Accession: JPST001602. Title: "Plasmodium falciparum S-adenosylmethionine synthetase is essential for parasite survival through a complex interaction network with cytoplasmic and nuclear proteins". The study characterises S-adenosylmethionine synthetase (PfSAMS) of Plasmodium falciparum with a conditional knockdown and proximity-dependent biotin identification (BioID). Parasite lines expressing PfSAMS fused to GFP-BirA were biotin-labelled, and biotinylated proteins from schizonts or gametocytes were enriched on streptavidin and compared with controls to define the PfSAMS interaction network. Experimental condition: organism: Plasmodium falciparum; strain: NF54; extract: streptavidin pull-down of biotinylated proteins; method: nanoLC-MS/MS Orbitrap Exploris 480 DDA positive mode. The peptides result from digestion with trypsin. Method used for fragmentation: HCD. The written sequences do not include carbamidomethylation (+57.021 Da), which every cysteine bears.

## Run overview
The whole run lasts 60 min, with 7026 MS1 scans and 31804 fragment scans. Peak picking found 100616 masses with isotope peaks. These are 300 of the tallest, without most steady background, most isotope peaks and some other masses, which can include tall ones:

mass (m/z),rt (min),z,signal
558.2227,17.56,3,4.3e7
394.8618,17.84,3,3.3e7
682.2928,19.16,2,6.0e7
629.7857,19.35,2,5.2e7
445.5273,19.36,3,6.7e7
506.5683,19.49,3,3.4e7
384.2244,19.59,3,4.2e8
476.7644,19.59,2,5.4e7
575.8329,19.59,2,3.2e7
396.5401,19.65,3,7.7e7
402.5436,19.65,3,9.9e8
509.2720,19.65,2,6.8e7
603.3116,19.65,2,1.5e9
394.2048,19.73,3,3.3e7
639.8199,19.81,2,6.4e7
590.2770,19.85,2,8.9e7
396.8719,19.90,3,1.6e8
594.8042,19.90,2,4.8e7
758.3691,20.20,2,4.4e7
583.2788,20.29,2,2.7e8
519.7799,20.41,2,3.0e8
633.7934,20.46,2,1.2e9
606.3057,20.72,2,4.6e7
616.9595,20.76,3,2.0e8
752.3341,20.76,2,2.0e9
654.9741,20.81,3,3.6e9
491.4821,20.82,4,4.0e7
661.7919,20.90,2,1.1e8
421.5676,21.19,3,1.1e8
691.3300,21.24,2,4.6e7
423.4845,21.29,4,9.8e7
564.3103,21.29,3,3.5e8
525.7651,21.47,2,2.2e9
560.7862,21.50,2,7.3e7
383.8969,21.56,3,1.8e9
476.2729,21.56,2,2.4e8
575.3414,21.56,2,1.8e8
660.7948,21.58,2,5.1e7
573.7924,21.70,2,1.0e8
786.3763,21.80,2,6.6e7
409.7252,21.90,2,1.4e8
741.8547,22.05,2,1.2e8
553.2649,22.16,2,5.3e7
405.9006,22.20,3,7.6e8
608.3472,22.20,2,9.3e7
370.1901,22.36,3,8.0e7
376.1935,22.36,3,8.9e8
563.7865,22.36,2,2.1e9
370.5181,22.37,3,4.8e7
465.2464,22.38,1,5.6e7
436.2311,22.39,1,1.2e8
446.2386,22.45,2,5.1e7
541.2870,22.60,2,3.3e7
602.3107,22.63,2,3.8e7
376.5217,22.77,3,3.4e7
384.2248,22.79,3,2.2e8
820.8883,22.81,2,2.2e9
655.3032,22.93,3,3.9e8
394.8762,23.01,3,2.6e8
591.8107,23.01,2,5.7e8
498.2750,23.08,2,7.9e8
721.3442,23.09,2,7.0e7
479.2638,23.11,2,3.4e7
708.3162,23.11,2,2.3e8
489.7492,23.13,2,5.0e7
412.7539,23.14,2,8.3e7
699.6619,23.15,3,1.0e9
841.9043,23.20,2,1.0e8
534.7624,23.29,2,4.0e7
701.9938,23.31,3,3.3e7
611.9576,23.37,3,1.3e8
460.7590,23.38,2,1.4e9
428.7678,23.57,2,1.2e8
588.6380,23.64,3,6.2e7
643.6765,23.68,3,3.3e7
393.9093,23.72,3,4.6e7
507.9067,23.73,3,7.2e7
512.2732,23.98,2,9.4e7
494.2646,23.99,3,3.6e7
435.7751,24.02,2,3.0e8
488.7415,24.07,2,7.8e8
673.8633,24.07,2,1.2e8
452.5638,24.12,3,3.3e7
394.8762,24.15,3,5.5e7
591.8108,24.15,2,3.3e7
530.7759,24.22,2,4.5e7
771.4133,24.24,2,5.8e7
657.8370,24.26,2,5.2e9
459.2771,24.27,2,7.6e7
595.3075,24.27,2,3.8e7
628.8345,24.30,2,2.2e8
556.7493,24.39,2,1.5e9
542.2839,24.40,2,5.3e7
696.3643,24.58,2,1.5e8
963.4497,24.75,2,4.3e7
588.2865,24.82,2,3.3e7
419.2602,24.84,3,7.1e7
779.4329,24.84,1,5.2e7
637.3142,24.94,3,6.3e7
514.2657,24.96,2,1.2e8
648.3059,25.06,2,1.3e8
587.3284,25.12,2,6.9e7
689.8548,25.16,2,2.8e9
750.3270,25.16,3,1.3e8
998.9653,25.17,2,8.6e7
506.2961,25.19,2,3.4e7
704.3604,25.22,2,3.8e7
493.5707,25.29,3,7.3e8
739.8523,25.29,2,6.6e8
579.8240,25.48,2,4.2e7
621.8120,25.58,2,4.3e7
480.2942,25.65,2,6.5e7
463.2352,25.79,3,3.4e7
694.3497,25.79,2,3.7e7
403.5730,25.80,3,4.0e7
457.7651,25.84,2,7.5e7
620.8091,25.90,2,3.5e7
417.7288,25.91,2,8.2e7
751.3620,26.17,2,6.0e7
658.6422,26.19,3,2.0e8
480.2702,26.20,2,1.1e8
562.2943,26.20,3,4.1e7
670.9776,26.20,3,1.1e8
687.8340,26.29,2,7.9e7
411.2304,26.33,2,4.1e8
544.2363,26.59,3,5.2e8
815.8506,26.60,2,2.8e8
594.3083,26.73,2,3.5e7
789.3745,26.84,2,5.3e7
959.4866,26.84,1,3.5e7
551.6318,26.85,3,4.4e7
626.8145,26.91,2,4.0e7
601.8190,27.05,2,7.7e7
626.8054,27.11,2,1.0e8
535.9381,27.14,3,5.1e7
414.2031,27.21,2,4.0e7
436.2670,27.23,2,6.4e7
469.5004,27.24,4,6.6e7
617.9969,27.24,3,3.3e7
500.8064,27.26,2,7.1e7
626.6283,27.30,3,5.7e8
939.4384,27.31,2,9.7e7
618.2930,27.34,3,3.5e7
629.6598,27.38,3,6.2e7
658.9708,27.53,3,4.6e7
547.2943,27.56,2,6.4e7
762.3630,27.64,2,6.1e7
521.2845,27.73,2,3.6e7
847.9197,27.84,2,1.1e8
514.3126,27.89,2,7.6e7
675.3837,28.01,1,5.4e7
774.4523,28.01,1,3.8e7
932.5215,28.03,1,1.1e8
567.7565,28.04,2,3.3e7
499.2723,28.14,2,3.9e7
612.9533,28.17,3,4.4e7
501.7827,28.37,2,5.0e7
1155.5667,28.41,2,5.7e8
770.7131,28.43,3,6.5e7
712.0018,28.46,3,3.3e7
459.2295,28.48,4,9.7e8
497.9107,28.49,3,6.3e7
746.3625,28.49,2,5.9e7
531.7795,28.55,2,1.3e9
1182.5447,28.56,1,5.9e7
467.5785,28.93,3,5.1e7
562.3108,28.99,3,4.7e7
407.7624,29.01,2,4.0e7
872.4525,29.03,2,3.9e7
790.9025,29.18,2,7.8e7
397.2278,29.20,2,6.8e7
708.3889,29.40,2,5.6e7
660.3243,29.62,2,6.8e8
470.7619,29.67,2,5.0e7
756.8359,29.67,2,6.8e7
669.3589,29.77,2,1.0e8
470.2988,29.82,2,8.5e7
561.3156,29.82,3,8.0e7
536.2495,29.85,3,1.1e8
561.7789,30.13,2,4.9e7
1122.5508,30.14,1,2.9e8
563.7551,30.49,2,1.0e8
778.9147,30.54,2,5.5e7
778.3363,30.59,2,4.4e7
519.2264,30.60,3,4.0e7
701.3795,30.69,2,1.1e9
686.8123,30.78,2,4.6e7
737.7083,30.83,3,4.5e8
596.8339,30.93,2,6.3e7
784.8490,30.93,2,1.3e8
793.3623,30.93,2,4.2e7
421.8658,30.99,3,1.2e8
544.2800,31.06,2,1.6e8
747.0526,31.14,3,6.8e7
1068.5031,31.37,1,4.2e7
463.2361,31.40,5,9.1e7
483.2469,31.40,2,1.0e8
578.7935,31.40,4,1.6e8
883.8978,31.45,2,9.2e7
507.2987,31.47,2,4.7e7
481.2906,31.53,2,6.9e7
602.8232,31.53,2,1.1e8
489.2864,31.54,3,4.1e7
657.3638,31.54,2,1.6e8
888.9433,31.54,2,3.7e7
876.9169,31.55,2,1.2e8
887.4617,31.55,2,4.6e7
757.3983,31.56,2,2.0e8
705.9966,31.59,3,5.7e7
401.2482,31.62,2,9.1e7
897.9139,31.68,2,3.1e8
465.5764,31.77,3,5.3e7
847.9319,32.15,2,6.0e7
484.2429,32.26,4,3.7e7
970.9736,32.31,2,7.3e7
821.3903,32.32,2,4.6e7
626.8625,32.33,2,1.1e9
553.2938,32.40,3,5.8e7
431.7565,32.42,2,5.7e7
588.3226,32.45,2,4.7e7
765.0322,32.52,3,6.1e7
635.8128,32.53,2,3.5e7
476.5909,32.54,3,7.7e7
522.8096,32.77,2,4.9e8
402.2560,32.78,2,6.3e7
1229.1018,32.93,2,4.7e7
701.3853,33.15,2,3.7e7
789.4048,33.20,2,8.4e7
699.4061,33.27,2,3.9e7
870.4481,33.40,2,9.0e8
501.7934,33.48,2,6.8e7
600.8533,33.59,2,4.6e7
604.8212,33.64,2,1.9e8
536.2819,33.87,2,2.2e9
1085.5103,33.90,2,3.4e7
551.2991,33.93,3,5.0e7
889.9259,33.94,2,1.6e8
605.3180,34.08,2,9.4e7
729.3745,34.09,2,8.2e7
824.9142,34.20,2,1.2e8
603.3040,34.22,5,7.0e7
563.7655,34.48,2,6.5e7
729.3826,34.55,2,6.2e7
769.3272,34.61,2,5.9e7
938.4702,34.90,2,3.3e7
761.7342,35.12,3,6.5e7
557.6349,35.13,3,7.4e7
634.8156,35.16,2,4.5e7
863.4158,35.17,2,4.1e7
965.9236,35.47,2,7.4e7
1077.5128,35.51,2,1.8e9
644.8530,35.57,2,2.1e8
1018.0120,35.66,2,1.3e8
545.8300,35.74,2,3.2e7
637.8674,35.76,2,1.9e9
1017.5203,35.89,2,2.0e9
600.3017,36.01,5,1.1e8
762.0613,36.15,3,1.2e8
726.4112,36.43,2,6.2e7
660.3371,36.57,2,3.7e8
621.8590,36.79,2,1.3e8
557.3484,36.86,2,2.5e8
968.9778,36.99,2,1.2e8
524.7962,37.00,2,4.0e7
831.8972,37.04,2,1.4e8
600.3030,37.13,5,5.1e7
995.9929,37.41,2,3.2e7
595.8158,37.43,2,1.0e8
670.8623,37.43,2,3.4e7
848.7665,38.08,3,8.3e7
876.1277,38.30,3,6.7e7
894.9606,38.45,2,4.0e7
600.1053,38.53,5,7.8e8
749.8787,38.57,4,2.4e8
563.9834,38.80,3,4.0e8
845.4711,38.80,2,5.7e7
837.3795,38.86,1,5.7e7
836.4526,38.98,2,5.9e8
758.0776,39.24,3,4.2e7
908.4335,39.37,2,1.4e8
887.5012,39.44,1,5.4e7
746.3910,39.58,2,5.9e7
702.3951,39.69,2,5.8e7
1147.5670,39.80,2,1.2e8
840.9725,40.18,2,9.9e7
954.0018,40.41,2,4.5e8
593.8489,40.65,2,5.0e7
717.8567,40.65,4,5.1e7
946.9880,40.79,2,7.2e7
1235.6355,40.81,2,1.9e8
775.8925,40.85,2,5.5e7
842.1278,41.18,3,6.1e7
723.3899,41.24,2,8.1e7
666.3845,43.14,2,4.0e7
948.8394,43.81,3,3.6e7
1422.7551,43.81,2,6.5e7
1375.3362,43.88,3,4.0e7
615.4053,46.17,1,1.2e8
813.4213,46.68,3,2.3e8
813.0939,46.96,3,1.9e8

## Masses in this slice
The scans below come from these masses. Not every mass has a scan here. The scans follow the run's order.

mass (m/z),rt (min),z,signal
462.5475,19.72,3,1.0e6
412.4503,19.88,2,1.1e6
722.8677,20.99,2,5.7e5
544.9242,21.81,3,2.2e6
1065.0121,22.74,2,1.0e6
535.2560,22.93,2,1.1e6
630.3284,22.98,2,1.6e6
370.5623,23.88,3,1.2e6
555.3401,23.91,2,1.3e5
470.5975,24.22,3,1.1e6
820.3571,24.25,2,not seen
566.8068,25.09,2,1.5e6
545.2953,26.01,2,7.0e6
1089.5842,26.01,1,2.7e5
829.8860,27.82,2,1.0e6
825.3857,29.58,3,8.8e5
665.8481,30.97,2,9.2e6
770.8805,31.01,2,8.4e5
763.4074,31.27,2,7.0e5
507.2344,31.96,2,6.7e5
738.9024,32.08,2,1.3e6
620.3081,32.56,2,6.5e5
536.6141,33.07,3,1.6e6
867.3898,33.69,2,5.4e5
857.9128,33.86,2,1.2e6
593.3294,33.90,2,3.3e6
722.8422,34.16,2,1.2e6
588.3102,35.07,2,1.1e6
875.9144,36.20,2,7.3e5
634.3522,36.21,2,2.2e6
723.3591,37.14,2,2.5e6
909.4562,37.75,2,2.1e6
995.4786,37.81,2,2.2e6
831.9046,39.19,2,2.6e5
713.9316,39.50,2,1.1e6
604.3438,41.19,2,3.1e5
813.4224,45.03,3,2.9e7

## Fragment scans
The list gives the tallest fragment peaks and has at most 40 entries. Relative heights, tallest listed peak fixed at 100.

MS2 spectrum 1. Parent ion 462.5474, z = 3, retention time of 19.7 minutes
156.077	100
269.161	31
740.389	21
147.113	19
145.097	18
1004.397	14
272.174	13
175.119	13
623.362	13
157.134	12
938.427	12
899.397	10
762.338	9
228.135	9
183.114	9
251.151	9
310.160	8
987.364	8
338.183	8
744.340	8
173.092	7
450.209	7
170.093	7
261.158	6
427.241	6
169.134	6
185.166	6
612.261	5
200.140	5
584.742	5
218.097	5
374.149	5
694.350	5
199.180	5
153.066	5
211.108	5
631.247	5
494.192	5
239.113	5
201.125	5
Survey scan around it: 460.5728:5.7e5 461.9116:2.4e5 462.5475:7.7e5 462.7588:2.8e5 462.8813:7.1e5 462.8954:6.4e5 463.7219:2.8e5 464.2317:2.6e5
Peak assignments:
156.077: y1
269.161: y2
762.338: y6
899.397: y7
450.209: y7^2+
228.135: b2
251.151: y2-H2O
744.340: y6-H2O
211.108: b2-NH3
200.140: a2
239.113: internal HT
374.149: internal NMQ
494.192: internal TNYD
Candidates, best first:
1) INMQHTNYDIH (very high)

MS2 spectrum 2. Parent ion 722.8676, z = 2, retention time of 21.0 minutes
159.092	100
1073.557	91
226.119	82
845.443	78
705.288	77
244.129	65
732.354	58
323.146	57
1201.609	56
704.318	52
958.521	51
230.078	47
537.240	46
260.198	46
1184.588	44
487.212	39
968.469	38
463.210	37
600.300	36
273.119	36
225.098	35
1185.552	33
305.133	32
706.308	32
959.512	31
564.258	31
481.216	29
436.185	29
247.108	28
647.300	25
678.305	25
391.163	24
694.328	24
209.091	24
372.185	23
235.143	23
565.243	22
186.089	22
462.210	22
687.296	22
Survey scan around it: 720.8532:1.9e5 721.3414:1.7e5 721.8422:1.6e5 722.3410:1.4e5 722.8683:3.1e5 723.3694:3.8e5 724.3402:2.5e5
Peak assignments:
260.198: y2
732.354: y6
845.443: y7
958.521: y8
1073.557: y9
1201.609: y10
244.129: b2
372.185: b3
487.212: b4
600.300: b5
1185.552: b10
1184.588: y10-NH3
226.119: b2-H2O
230.078: internal ND
Candidates, best first:
1) DKQDIINNDELK (very high)

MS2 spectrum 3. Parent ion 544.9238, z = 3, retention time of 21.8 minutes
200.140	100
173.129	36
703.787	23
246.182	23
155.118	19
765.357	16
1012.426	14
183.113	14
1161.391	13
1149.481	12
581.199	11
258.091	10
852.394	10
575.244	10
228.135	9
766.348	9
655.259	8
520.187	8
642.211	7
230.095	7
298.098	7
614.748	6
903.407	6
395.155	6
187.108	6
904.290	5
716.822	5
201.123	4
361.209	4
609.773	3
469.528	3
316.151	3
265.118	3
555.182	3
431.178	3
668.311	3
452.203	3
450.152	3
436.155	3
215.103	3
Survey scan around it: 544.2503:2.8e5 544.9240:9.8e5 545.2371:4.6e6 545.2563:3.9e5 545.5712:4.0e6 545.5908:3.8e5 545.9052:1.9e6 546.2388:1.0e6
Peak assignments:
766.348: y7
903.407: y8
452.203: y8^2+
609.773: y11^2+
716.822: y13^2+
201.123: b2
316.151: b3
183.113: b2-H2O
173.129: a2
Candidates, best first:
1) SIDVTDVHGDSISCK (high)

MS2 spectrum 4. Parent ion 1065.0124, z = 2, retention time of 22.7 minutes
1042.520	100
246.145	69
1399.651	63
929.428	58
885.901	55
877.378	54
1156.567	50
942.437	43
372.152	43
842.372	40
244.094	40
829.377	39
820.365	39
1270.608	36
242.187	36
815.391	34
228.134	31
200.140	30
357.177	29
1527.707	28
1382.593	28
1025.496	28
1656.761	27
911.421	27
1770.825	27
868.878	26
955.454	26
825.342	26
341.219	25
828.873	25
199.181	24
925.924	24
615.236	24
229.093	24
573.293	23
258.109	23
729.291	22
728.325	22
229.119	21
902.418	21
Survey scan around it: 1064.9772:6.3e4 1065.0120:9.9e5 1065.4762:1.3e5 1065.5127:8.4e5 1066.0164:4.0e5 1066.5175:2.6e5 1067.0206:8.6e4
Peak assignments:
246.145: y2
242.187: b2
573.293: b5
815.391: b7
929.428: b8
1042.520: b9
1156.567: b10
1270.608: b11
1399.651: b12
1527.707: b13
1656.761: b14
828.873: b14^2+
885.901: b15^2+
942.437: b16^2+
228.134: y2-H2O
229.119: y2-NH3
341.219: y3-H2O
955.454: y8-H2O
911.421: b8-H2O
1025.496: b9-NH3
820.365: b14-NH3^2+
877.378: b15-NH3^2+
229.093: internal NN
244.094: internal DQ
258.109: internal EQ
357.177: internal ENI
372.152: internal NEQ
829.377: b14^2+ isotope
Candidates, best first:
1) LKSEDQNNINNEQENILN (very high)

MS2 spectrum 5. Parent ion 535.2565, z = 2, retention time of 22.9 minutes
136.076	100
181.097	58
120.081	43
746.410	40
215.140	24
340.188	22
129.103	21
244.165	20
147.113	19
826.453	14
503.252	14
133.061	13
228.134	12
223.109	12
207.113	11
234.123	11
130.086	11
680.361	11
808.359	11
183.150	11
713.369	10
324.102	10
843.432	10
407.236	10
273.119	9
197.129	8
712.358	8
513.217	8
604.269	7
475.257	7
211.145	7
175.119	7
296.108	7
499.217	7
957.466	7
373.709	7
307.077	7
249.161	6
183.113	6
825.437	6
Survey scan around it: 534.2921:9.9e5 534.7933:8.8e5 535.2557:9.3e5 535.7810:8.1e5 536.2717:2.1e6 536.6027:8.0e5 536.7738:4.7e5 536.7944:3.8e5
Peak assignments:
147.113: y1
244.165: y2
746.410: y6
373.709: y6^2+
324.102: b2
129.103: y1-H2O
130.086: y1-NH3
296.108: a2
340.188: internal PIE
503.252: internal PIEY
136.076: imm(Y)
Candidates, best first:
1) YCPIEYPK (very high)

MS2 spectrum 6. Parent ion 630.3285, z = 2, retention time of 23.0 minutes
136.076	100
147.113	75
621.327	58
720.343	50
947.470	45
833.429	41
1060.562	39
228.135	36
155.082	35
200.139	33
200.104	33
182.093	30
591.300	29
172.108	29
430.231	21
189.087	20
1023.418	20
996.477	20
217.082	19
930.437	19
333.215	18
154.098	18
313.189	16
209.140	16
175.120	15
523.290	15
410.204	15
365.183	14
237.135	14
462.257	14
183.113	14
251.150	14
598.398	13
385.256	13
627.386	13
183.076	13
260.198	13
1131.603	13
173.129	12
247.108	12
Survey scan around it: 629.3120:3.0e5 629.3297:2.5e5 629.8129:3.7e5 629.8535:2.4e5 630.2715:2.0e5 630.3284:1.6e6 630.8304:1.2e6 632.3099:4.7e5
Peak assignments:
147.113: y1
333.215: y3
462.257: y4
591.300: y5
720.343: y6
833.429: y7
947.470: y8
1060.562: y9
1131.603: y10
200.104: b2
313.189: b3
930.437: y8-NH3
182.093: b2-H2O
183.076: b2-NH3
410.204: b4-NH3
523.290: b5-NH3
172.108: a2
621.327: precursor-H2O^2+
189.087: internal ES-CO
200.139: internal LN-CO
217.082: internal ES
228.135: internal LN
Candidates, best first:
1) QALNLEEESVK (very high)

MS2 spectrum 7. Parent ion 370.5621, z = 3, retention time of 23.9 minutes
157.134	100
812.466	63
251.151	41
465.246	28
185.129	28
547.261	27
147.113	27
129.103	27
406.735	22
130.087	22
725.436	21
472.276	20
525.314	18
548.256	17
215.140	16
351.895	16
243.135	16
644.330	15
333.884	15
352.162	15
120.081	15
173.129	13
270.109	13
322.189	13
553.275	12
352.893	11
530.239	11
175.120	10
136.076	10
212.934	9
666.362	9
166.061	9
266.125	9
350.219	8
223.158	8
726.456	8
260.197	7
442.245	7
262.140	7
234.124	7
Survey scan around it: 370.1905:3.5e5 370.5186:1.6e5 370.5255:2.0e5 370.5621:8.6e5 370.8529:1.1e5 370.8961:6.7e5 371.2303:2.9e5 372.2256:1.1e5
Peak assignments:
147.113: y1
260.197: y2
525.314: y4
725.436: y6
812.466: y7
406.735: y7^2+
185.129: b2
472.276: b5
129.103: y1-H2O
130.087: y1-NH3
157.134: a2
223.158: internal LH-CO
251.151: internal LH
266.125: internal HQ
Candidates, best first:
1) LAISSLHQIK (very high)

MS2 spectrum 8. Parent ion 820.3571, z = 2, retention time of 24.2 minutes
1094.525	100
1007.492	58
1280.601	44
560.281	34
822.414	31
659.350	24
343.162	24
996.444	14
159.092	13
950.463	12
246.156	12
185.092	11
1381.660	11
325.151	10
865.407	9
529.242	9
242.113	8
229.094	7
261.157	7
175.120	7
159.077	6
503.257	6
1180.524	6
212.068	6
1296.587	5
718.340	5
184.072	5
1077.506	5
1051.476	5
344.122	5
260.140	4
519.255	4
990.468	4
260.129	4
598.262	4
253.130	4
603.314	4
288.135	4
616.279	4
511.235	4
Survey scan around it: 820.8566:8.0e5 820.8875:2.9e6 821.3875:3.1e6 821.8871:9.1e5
Peak assignments:
261.157: y2
603.314: y5
718.340: y6
865.407: y7
996.444: y8
1296.587: y11
229.094: b2
344.122: b3
1077.506: y9-H2O
212.068: b2-NH3
Candidates, best first:
1) NNDSNVMFDDNINK (high)

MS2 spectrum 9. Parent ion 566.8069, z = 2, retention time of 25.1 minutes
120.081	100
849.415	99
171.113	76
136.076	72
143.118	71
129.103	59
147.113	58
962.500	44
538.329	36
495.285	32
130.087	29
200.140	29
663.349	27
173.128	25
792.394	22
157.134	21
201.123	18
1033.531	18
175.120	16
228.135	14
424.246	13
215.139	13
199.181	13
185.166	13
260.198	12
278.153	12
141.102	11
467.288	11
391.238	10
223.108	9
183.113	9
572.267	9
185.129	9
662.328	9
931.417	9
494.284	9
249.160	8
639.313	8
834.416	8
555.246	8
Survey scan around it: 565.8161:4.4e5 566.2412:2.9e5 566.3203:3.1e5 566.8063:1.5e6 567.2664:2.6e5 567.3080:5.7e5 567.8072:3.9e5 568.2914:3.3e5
Peak assignments:
147.113: y1
278.153: y2
391.238: y3
663.349: y6
792.394: y7
849.415: y8
962.500: y9
1033.531: y10
171.113: b2
129.103: y1-H2O
130.087: y1-NH3
143.118: a2
157.134: internal AL-CO
185.129: internal AL
Candidates, best first:
1) VALGESNALMK (very high)

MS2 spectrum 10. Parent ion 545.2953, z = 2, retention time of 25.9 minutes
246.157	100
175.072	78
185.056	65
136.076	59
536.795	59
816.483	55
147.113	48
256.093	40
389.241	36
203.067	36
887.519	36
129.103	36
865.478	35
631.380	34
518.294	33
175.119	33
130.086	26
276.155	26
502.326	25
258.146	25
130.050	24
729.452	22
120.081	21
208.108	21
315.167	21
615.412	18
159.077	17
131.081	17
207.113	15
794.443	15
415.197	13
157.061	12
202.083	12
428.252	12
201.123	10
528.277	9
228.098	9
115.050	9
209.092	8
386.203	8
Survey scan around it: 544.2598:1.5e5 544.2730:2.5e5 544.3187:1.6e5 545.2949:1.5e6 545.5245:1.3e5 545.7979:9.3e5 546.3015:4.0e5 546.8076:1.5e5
Peak assignments:
147.113: y1
276.155: y2
389.241: y3
502.326: y4
615.412: y5
729.452: y6
816.483: y7
887.519: y8
203.067: b2
129.103: y1-H2O
130.086: y1-NH3
258.146: y2-H2O
185.056: b2-H2O
256.093: b3-H2O
175.072: a2
131.081: internal SA-CO
159.077: internal SA
202.083: internal SN
315.167: internal SNL
386.203: internal ASNL
428.252: internal SNLL
Candidates, best first:
1) DSASNLLLEK (very high)

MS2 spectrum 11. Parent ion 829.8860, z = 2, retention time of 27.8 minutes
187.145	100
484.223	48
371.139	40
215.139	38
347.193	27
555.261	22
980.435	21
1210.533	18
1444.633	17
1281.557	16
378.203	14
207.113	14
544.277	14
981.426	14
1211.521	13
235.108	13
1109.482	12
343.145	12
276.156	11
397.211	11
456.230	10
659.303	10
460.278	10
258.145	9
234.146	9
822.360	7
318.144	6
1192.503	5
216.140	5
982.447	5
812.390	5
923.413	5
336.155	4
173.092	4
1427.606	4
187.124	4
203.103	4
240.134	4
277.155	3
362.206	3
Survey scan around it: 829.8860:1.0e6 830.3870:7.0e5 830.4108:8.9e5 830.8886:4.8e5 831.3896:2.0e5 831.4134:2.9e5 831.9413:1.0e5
Peak assignments:
234.146: y2
397.211: y3
544.277: y4
659.303: y5
822.360: y6
923.413: y7
980.435: y8
1109.482: y9
1210.533: y10
1281.557: y11
1444.633: y12
215.139: b2
378.203: b3
1192.503: y10-H2O
1427.606: y12-NH3
982.447: b9-H2O
187.145: a2
173.092: internal AT
207.113: internal YA-CO
235.108: internal YA
277.155: internal IY
318.144: internal YAT-H2O
336.155: internal YAT
Candidates, best first:
1) TIYATEGTYDFYSK (very high)

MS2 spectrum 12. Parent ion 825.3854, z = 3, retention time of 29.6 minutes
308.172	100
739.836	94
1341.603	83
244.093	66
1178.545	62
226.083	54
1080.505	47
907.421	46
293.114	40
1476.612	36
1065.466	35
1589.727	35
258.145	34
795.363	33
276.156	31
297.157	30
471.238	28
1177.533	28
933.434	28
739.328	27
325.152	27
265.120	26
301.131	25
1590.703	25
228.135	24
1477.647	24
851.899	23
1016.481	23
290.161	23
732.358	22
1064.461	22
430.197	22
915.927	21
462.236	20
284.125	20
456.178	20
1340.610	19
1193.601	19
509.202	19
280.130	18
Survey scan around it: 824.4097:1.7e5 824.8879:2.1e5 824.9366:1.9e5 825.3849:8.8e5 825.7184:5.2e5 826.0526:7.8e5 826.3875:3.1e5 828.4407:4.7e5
Peak assignments:
276.156: y2
732.358: y6
1016.481: y8
1476.612: y12
1589.727: y13
795.363: y13^2+
851.899: y14^2+
915.927: y15^2+
244.093: b2
258.145: y2-H2O
907.421: y15-NH3^2+
226.083: b2-H2O
325.152: b3-H2O
430.197: internal DSVQ
Candidates, best first:
1) ENVDSVQIIDDTEHFNNVEEK (high)

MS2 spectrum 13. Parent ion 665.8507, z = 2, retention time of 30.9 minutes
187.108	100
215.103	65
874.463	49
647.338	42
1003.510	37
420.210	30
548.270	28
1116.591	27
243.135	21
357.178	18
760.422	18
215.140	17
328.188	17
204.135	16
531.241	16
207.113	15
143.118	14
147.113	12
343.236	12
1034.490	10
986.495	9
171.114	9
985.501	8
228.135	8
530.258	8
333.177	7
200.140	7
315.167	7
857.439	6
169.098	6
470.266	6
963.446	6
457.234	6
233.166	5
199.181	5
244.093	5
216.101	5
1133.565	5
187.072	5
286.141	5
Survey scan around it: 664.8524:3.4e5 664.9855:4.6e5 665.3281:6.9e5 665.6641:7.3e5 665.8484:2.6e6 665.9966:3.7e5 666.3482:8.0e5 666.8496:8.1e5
Peak assignments:
147.113: y1
204.135: y2
333.177: y3
420.210: y4
548.270: y5
647.338: y6
760.422: y7
874.463: y8
1003.510: y9
1116.591: y10
215.103: b2
328.188: b3
457.234: b4
315.167: y3-H2O
530.258: y5-H2O
531.241: y5-NH3
857.439: y8-NH3
985.501: y9-H2O
187.108: a2
187.072: internal EG
200.140: internal NL-CO
215.140: internal LE-CO
228.135: internal NL
243.135: internal LE
244.093: internal EN
357.178: internal LEN
470.266: internal LENL
Candidates, best first:
1) DVLENLVQSEGK (very high)

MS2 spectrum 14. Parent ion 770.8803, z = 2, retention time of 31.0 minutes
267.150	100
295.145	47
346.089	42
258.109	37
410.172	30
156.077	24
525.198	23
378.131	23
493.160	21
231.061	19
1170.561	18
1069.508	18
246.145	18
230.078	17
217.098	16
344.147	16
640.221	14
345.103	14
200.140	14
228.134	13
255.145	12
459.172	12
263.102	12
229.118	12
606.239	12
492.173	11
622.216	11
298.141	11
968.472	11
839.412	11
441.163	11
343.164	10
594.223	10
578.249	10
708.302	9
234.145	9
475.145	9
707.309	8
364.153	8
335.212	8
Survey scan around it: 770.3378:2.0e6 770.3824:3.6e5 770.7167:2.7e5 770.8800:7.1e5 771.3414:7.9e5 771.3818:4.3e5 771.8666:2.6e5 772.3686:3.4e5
Peak assignments:
156.077: y1
255.145: y2
968.472: y8
1069.508: y9
1170.561: y10
258.109: b3
Candidates, best first:
1) AGELTTEEIDNIVH (very high)

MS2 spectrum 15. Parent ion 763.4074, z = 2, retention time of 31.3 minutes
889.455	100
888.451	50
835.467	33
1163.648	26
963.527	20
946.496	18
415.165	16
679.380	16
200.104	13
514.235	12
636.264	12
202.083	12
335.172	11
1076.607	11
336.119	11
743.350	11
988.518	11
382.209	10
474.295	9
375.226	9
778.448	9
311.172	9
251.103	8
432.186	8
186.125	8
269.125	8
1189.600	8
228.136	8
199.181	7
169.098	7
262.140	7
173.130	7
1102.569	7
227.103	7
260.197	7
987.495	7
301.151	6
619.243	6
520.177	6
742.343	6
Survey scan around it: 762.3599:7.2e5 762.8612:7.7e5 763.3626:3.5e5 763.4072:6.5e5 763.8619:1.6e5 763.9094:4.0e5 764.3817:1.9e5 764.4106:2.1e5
Peak assignments:
260.197: y2
679.380: y6
778.448: y7
835.467: y8
963.527: y9
1076.607: y10
1163.648: y11
200.104: b3
946.496: y9-NH3
432.186: b5-H2O
301.151: internal GVGS
Candidates, best first:
1) AGAYSIQGVGSQFIK (very high)
Probable second peptide in the scan: DGYSNVPAMDVLDK, charge 2, m/z 762.36; its peaks: y2 262.140, b3 336.119, y3 375.226, y4 474.295, b6 636.264, y8 888.451

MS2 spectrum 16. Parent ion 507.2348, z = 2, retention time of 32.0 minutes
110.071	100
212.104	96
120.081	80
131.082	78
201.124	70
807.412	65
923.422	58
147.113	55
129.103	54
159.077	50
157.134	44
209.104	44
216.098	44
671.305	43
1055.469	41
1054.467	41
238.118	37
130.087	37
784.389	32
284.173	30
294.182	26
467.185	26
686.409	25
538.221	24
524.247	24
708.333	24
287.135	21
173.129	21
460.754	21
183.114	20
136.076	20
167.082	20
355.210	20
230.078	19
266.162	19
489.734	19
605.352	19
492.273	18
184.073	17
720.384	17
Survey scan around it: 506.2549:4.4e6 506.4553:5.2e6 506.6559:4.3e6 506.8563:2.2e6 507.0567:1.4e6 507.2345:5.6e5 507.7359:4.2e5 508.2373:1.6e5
Peak assignments:
147.113: y1
294.182: y2
671.305: y5
784.389: y6
230.078: b2
129.103: y1-H2O
130.087: y1-NH3
120.081: imm(F)
Candidates, best first:
1) NDLDDFFK (very high)

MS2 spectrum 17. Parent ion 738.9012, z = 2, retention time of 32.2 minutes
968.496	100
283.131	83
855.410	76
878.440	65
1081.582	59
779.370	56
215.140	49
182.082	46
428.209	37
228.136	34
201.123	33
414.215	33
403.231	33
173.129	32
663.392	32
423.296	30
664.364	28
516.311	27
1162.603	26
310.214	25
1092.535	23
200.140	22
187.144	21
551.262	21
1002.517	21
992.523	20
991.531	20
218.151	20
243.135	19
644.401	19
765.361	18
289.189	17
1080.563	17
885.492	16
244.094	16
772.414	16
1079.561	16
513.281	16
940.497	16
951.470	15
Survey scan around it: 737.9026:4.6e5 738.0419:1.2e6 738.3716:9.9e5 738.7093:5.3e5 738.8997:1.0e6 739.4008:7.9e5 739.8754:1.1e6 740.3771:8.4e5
Peak assignments:
182.082: y1
283.131: y2
414.215: b3
513.281: b4
855.410: b7
428.209: b7^2+
968.496: b8
1081.582: b9
951.470: b8-NH3
940.497: a8
Candidates, best first:
1) IYHVNNNIIITY (very high)

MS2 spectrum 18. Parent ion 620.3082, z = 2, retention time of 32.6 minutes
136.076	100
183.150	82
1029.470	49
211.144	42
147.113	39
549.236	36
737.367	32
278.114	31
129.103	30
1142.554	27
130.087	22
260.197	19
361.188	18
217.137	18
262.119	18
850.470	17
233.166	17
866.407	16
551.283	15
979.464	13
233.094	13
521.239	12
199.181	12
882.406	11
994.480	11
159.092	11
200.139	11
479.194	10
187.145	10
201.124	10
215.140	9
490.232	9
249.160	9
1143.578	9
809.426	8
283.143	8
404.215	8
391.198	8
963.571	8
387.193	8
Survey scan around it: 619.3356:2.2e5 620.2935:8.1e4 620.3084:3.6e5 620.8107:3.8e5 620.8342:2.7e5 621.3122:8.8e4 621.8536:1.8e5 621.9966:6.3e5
Peak assignments:
147.113: y1
404.215: y3
551.283: y4
737.367: y5
866.407: y6
1029.470: y7
1142.554: y8
211.144: b2
129.103: y1-H2O
130.087: y1-NH3
183.150: a2
479.194: internal YEW
136.076: imm(Y)
159.092: imm(W)
Candidates, best first:
1) PLYEWFQEK (very high)

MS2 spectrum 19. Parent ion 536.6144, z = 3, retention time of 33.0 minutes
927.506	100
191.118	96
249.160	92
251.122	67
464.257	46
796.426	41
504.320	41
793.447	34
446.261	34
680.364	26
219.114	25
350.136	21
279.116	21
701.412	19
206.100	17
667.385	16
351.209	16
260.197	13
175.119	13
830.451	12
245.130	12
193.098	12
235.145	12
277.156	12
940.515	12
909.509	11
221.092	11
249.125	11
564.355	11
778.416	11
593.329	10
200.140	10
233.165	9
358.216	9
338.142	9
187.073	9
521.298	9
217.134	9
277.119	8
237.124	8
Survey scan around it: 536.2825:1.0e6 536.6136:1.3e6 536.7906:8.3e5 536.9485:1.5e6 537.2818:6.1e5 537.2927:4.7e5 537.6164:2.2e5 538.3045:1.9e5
Peak assignments:
175.119: y1
564.355: y4
701.412: y5
351.209: y5^2+
830.451: y6
927.506: y7
464.257: y7^2+
219.114: b2
593.329: y9-H2O^2+
191.118: a2
350.136: internal EGY
Candidates, best first:
1) AFEGYLPEHILYR (very high)
Probable second peptide in the scan: YIEYPFLK, charge 2, m/z 536.79; its peaks: y2 260.197, b2 277.156, y4 504.320, y5 667.385, y6 796.426, y7 909.509

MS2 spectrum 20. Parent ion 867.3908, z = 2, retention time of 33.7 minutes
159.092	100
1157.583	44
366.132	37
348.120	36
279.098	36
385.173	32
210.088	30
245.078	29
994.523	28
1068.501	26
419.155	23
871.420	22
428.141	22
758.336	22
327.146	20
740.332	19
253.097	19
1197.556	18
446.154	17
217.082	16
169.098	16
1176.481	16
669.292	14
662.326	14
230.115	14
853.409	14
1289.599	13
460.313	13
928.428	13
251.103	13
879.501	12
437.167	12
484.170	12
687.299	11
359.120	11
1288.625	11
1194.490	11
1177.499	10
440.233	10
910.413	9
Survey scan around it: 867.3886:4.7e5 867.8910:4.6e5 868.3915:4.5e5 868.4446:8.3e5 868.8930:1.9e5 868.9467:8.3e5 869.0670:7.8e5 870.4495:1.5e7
Peak assignments:
460.313: y4
879.501: y8
994.523: y9
1157.583: y10
1288.625: y11
245.078: b2
359.120: b3
446.154: b4
428.141: b4-H2O
217.082: a2
348.120: internal YDS-H2O
366.132: internal YDS
Candidates, best first:
1) DENSMYDSNAFSIIK (very high)

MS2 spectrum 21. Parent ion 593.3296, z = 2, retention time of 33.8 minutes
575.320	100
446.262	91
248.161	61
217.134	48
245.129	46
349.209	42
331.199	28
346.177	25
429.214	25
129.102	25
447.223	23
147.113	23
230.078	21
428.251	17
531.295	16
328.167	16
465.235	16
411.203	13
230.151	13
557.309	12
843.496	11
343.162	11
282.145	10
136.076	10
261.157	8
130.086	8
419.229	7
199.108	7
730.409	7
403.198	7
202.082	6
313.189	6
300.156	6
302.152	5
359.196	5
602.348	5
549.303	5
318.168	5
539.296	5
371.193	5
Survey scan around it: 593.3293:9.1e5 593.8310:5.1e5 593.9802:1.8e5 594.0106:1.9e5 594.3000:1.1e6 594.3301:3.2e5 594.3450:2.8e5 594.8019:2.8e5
Peak assignments:
147.113: y1
261.157: y2
602.348: y5
730.409: y6
843.496: y7
230.078: b2
343.162: b3
129.102: y1-H2O
130.086: y1-NH3
202.082: a2
Candidates, best first:
1) NDILQELVNK (high)

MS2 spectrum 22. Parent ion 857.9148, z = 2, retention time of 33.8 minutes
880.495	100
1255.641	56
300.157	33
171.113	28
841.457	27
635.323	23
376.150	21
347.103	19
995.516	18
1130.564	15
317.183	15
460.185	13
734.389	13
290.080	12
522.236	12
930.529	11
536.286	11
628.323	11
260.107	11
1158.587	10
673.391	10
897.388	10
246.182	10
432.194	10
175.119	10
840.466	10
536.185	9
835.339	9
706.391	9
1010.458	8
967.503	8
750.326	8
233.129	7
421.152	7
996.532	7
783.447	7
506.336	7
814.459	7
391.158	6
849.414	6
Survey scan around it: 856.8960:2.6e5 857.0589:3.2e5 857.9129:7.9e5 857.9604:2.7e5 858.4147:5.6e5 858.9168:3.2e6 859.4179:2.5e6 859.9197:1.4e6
Peak assignments:
246.182: y2
506.336: y4
783.447: y7
880.495: y8
995.516: y9
1158.587: y10
1255.641: y11
628.323: y11^2+
171.113: b2
300.157: b3
460.185: b4
835.339: b7
432.194: a4
290.080: internal EC
347.103: internal GEC
376.150: internal PYD
421.152: internal CPY
522.236: internal PGGYF
536.185: internal CPYD
635.323: internal PGGYFI
Candidates, best first:
1) LGECPYDPGGYFIVK (very high)

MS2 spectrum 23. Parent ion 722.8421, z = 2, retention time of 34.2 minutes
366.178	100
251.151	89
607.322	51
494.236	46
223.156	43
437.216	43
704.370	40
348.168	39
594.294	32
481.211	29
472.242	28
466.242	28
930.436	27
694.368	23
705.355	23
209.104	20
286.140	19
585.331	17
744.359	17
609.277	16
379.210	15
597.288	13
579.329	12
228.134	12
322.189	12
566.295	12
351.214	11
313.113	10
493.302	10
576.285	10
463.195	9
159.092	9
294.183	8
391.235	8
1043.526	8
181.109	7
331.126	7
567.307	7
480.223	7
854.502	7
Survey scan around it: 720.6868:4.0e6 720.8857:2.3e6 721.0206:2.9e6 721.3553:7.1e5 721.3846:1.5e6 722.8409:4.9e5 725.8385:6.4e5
Peak assignments:
294.183: y2
597.288: y5
744.359: y6
930.436: y7
1043.526: y8
594.294: y10^2+
159.092: imm(W)
Candidates, best first:
1) AADGSIWFSSEFK (high)

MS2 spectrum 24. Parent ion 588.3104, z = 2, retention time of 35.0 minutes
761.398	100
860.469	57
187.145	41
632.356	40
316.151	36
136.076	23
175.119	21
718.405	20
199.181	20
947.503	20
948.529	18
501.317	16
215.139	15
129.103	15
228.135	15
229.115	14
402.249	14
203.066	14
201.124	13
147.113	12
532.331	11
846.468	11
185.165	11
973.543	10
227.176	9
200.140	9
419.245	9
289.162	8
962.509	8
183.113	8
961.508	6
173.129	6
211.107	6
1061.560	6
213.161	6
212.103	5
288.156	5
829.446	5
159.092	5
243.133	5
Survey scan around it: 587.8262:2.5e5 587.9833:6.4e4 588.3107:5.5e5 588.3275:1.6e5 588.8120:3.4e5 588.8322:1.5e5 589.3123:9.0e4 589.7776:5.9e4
Peak assignments:
175.119: y1
289.162: y2
402.249: y3
501.317: y4
632.356: y5
761.398: y6
860.469: y7
973.543: y8
203.066: b2
316.151: b3
288.156: a3
185.165: internal IV-CO
200.140: internal LN-CO
213.161: internal IV
228.135: internal LN
Candidates, best first:
1) SDIVEMVLNR (very high)

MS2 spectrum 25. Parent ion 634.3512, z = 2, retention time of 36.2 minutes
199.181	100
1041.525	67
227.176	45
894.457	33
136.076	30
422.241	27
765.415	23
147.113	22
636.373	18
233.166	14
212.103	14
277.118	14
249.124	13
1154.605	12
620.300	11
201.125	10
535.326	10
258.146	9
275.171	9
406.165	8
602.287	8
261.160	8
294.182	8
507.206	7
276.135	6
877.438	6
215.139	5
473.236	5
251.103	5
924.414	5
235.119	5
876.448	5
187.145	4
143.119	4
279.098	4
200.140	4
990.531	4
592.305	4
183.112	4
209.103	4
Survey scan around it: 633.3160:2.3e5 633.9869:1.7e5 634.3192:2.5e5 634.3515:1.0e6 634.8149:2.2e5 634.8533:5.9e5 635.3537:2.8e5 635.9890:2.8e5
Peak assignments:
147.113: y1
275.171: y2
422.241: y3
535.326: y4
636.373: y5
765.415: y6
894.457: y7
1041.525: y8
1154.605: y9
227.176: b2
258.146: y2-NH3
876.448: y7-H2O
877.438: y7-NH3
199.181: a2
187.145: internal TL-CO
215.139: internal TL
233.166: internal LF-CO
249.124: internal FE-CO
261.160: internal LF
276.135: internal FQ
277.118: internal FE
406.165: internal FEE
507.206: internal FEET
Candidates, best first:
1) ILFEETLFQK (very high)

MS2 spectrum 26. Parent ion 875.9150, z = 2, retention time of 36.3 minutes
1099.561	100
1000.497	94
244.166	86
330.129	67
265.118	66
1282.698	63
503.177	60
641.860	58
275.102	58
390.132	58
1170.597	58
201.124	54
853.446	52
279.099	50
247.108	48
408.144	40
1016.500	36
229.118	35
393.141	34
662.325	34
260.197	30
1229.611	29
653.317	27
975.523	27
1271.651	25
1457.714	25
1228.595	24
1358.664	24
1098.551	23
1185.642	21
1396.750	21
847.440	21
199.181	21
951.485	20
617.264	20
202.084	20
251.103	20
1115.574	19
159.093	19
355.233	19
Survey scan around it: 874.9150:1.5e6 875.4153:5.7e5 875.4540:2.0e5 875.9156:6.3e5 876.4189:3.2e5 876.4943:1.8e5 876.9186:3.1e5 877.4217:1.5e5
Peak assignments:
260.197: y2
653.317: y5
853.446: y7
1000.497: y8
1099.561: y9
1170.597: y10
1271.651: y11
1358.664: y12
279.099: b2
393.141: b3
251.103: a2
Candidates, best first:
1) YDNSTAVFSIDDYIK (very high)

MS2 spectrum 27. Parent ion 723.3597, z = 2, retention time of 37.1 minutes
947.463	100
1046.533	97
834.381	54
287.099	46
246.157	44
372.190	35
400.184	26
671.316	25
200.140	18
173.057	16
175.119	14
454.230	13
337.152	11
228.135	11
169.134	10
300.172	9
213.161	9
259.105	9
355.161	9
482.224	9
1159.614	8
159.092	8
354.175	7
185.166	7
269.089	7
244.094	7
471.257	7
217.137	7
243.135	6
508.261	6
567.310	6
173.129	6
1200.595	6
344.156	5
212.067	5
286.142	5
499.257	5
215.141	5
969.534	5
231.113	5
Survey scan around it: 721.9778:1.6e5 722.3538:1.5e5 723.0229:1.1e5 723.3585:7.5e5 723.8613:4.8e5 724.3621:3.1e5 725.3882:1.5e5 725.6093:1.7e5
Peak assignments:
175.119: y1
246.157: y2
671.316: y5
834.381: y6
947.463: y7
1046.533: y8
1159.614: y9
173.057: b2
287.099: b3
400.184: b4
499.257: b5
344.156: y3-NH3
269.089: b3-H2O
482.224: b5-NH3
259.105: a3
372.190: a4
471.257: a5
185.166: internal IV-CO
200.140: internal NI-CO
213.161: internal IV
228.135: internal NI
Candidates, best first:
1) GDNIVLYYFDAR (very high)

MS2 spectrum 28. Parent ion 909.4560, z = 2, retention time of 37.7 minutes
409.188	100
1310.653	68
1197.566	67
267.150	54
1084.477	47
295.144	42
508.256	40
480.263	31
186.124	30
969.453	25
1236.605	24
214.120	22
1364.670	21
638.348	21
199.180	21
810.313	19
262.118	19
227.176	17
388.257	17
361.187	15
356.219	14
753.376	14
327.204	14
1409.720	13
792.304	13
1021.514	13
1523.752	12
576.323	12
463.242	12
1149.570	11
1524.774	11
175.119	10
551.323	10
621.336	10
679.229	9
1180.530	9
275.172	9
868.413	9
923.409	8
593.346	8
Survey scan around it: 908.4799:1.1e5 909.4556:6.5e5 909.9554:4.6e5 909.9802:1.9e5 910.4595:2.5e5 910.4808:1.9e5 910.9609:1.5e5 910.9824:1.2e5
Peak assignments:
275.172: y2
388.257: y3
551.323: y4
638.348: y5
753.376: y6
868.413: y7
969.453: y8
1084.477: y9
1197.566: y10
1310.653: y11
1409.720: y12
1523.752: y13
295.144: b2
409.188: b3
508.256: b4
621.336: b5
1180.530: b10
267.150: a2
480.263: a4
593.346: a5
186.124: internal NV-CO
214.120: internal NV
262.118: internal FN
327.204: internal NVI
361.187: internal FNV
Candidates, best first:
1) FFNVIIDTDDSYLQK (very high)
Probable second peptide in the scan: LLEVQSQLPIFTCDR, charge 2, m/z 909.98; its peaks: y1 175.119, b2 227.176, b3 356.219, y8 1021.514, y9 1149.570, y10 1236.605, y11 1364.670

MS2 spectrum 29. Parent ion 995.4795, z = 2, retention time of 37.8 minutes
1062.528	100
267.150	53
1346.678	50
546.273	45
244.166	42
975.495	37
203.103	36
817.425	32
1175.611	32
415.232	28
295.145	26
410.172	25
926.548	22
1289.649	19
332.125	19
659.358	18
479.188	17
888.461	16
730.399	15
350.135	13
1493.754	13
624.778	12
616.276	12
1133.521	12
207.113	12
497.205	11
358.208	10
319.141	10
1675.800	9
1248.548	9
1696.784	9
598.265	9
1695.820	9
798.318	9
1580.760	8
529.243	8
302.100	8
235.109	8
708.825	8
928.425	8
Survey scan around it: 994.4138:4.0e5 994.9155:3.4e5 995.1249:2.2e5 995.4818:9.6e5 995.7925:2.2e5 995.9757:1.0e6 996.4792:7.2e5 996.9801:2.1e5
Peak assignments:
244.166: y2
358.208: y3
415.232: y4
546.273: y5
659.358: y6
730.399: y7
817.425: y8
888.461: y9
975.495: y10
1062.528: y11
1175.611: y12
1289.649: y13
1346.678: y14
1493.754: y15
1580.760: y16
1695.820: y17
295.145: b2
410.172: b3
497.205: b4
928.425: b8
529.243: y5-NH3
479.188: b4-H2O
798.318: b7-NH3
267.150: a2
207.113: internal SF-CO
235.109: internal SF
319.141: internal FGN
332.125: internal FDS-H2O
350.135: internal FDS
Candidates, best first:
1) FFDSFGNLSSASAIMGNPK (very high)

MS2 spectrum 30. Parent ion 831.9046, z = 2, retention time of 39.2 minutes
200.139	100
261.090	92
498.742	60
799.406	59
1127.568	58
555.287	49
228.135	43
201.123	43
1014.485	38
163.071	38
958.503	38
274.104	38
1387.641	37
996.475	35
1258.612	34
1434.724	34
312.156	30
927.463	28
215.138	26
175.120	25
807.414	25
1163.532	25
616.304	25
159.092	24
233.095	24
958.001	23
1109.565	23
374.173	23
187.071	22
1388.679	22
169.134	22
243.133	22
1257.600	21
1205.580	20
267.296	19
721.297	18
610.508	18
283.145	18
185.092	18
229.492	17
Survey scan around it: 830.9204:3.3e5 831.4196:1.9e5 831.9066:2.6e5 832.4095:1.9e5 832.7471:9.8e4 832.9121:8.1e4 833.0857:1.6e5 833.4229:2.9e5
Peak assignments:
163.071: y2
927.463: b8
1014.485: b9
1127.568: b10
1258.612: b11
1387.641: b12
996.475: b9-H2O
498.742: b9-H2O^2+
1109.565: b10-H2O
555.287: b10-H2O^2+
374.173: internal IME
Candidates, best first:
1) KN[+0.9840]NNDLVQSIMELSG (low)
2) KNN[+0.9840]NDLVQSIMELSG (very low)
3) KNNN[+0.9840]DLVQSIMELSG (very low)
The site of the modification is ambiguous.

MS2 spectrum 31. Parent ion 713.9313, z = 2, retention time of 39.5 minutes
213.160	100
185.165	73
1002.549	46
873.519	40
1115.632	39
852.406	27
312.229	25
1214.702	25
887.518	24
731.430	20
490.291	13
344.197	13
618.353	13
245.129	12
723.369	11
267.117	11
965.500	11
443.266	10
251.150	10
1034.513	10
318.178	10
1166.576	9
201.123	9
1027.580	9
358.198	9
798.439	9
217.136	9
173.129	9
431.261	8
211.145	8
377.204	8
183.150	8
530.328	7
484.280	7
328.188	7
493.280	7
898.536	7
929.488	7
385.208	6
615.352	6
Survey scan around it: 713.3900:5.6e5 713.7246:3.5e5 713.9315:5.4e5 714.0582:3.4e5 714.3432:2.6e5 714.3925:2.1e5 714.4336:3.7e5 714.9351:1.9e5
Peak assignments:
377.204: y3
490.291: y4
618.353: y5
731.430: y6
887.518: y8
1002.549: y9
1115.632: y10
1214.702: y11
213.160: b2
312.229: b3
185.165: a2
328.188: internal VLD
385.208: internal VLDG
Candidates, best first:
1) VLVLDGVIQLTEK (very high)
Probable second peptide in the scan: HLLETEELSNVPFVVLGNK, charge 3, m/z 713.39; its peaks: b2 251.150, y3 318.178, y4 431.261, b4 493.280, y5 530.328, b6 723.369, b7 852.406, y8 873.519, b8 965.500, b10 1166.576

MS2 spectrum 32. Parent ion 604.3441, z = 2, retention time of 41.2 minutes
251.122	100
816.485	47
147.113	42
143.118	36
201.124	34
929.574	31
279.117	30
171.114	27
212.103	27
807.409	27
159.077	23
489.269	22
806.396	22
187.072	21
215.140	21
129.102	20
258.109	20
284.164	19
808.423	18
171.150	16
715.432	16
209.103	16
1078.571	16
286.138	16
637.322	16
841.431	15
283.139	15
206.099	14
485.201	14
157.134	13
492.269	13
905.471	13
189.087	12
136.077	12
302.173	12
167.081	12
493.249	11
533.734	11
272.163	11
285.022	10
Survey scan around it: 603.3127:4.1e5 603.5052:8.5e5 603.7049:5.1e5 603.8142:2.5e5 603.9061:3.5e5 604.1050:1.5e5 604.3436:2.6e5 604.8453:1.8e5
Peak assignments:
147.113: y1
489.269: y4
715.432: y6
816.485: y7
929.574: y8
279.117: b2
493.249: b4
129.102: y1-H2O
251.122: a2
Candidates, best first:
1) MFLTLINDLK (very high)

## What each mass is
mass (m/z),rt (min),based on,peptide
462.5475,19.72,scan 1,INMQHTNYDIH
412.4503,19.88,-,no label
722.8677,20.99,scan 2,DKQDIINNDELK
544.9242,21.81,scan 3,SIDVTDVHGDSISCK
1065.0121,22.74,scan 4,LKSEDQNNINNEQENILN
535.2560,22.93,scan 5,YCPIEYPK
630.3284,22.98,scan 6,QALNLEEESVK
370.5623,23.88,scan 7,LAISSLHQIK
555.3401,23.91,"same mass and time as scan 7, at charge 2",LAISSLHQIK
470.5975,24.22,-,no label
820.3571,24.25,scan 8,NNDSNVMFDDNINK
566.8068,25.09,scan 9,VALGESNALMK
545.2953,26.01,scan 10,DSASNLLLEK
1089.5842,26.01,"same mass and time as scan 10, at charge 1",DSASNLLLEK
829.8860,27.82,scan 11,TIYATEGTYDFYSK
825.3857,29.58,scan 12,ENVDSVQIIDDTEHFNNVEEK
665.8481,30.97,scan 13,DVLENLVQSEGK
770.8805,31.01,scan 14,AGELTTEEIDNIVH
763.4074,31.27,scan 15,AGAYSIQGVGSQFIK
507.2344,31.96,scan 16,NDLDDFFK
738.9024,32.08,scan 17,IYHVNNNIIITY
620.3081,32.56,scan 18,PLYEWFQEK
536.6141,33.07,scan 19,AFEGYLPEHILYR
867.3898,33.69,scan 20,DENSMYDSNAFSIIK
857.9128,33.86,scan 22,LGECPYDPGGYFIVK
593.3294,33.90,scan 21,NDILQELVNK
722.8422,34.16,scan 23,AADGSIWFSSEFK
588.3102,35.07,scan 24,SDIVEMVLNR
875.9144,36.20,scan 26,YDNSTAVFSIDDYIK
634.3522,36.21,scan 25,ILFEETLFQK
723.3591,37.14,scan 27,GDNIVLYYFDAR
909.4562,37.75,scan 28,FFNVIIDTDDSYLQK
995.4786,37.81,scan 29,FFDSFGNLSSASAIMGNPK
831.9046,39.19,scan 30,KN[+0.9840]NNDLVQSIMELSG (site uncertain)
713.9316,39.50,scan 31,VLVLDGVIQLTEK
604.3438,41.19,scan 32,MFLTLINDLK
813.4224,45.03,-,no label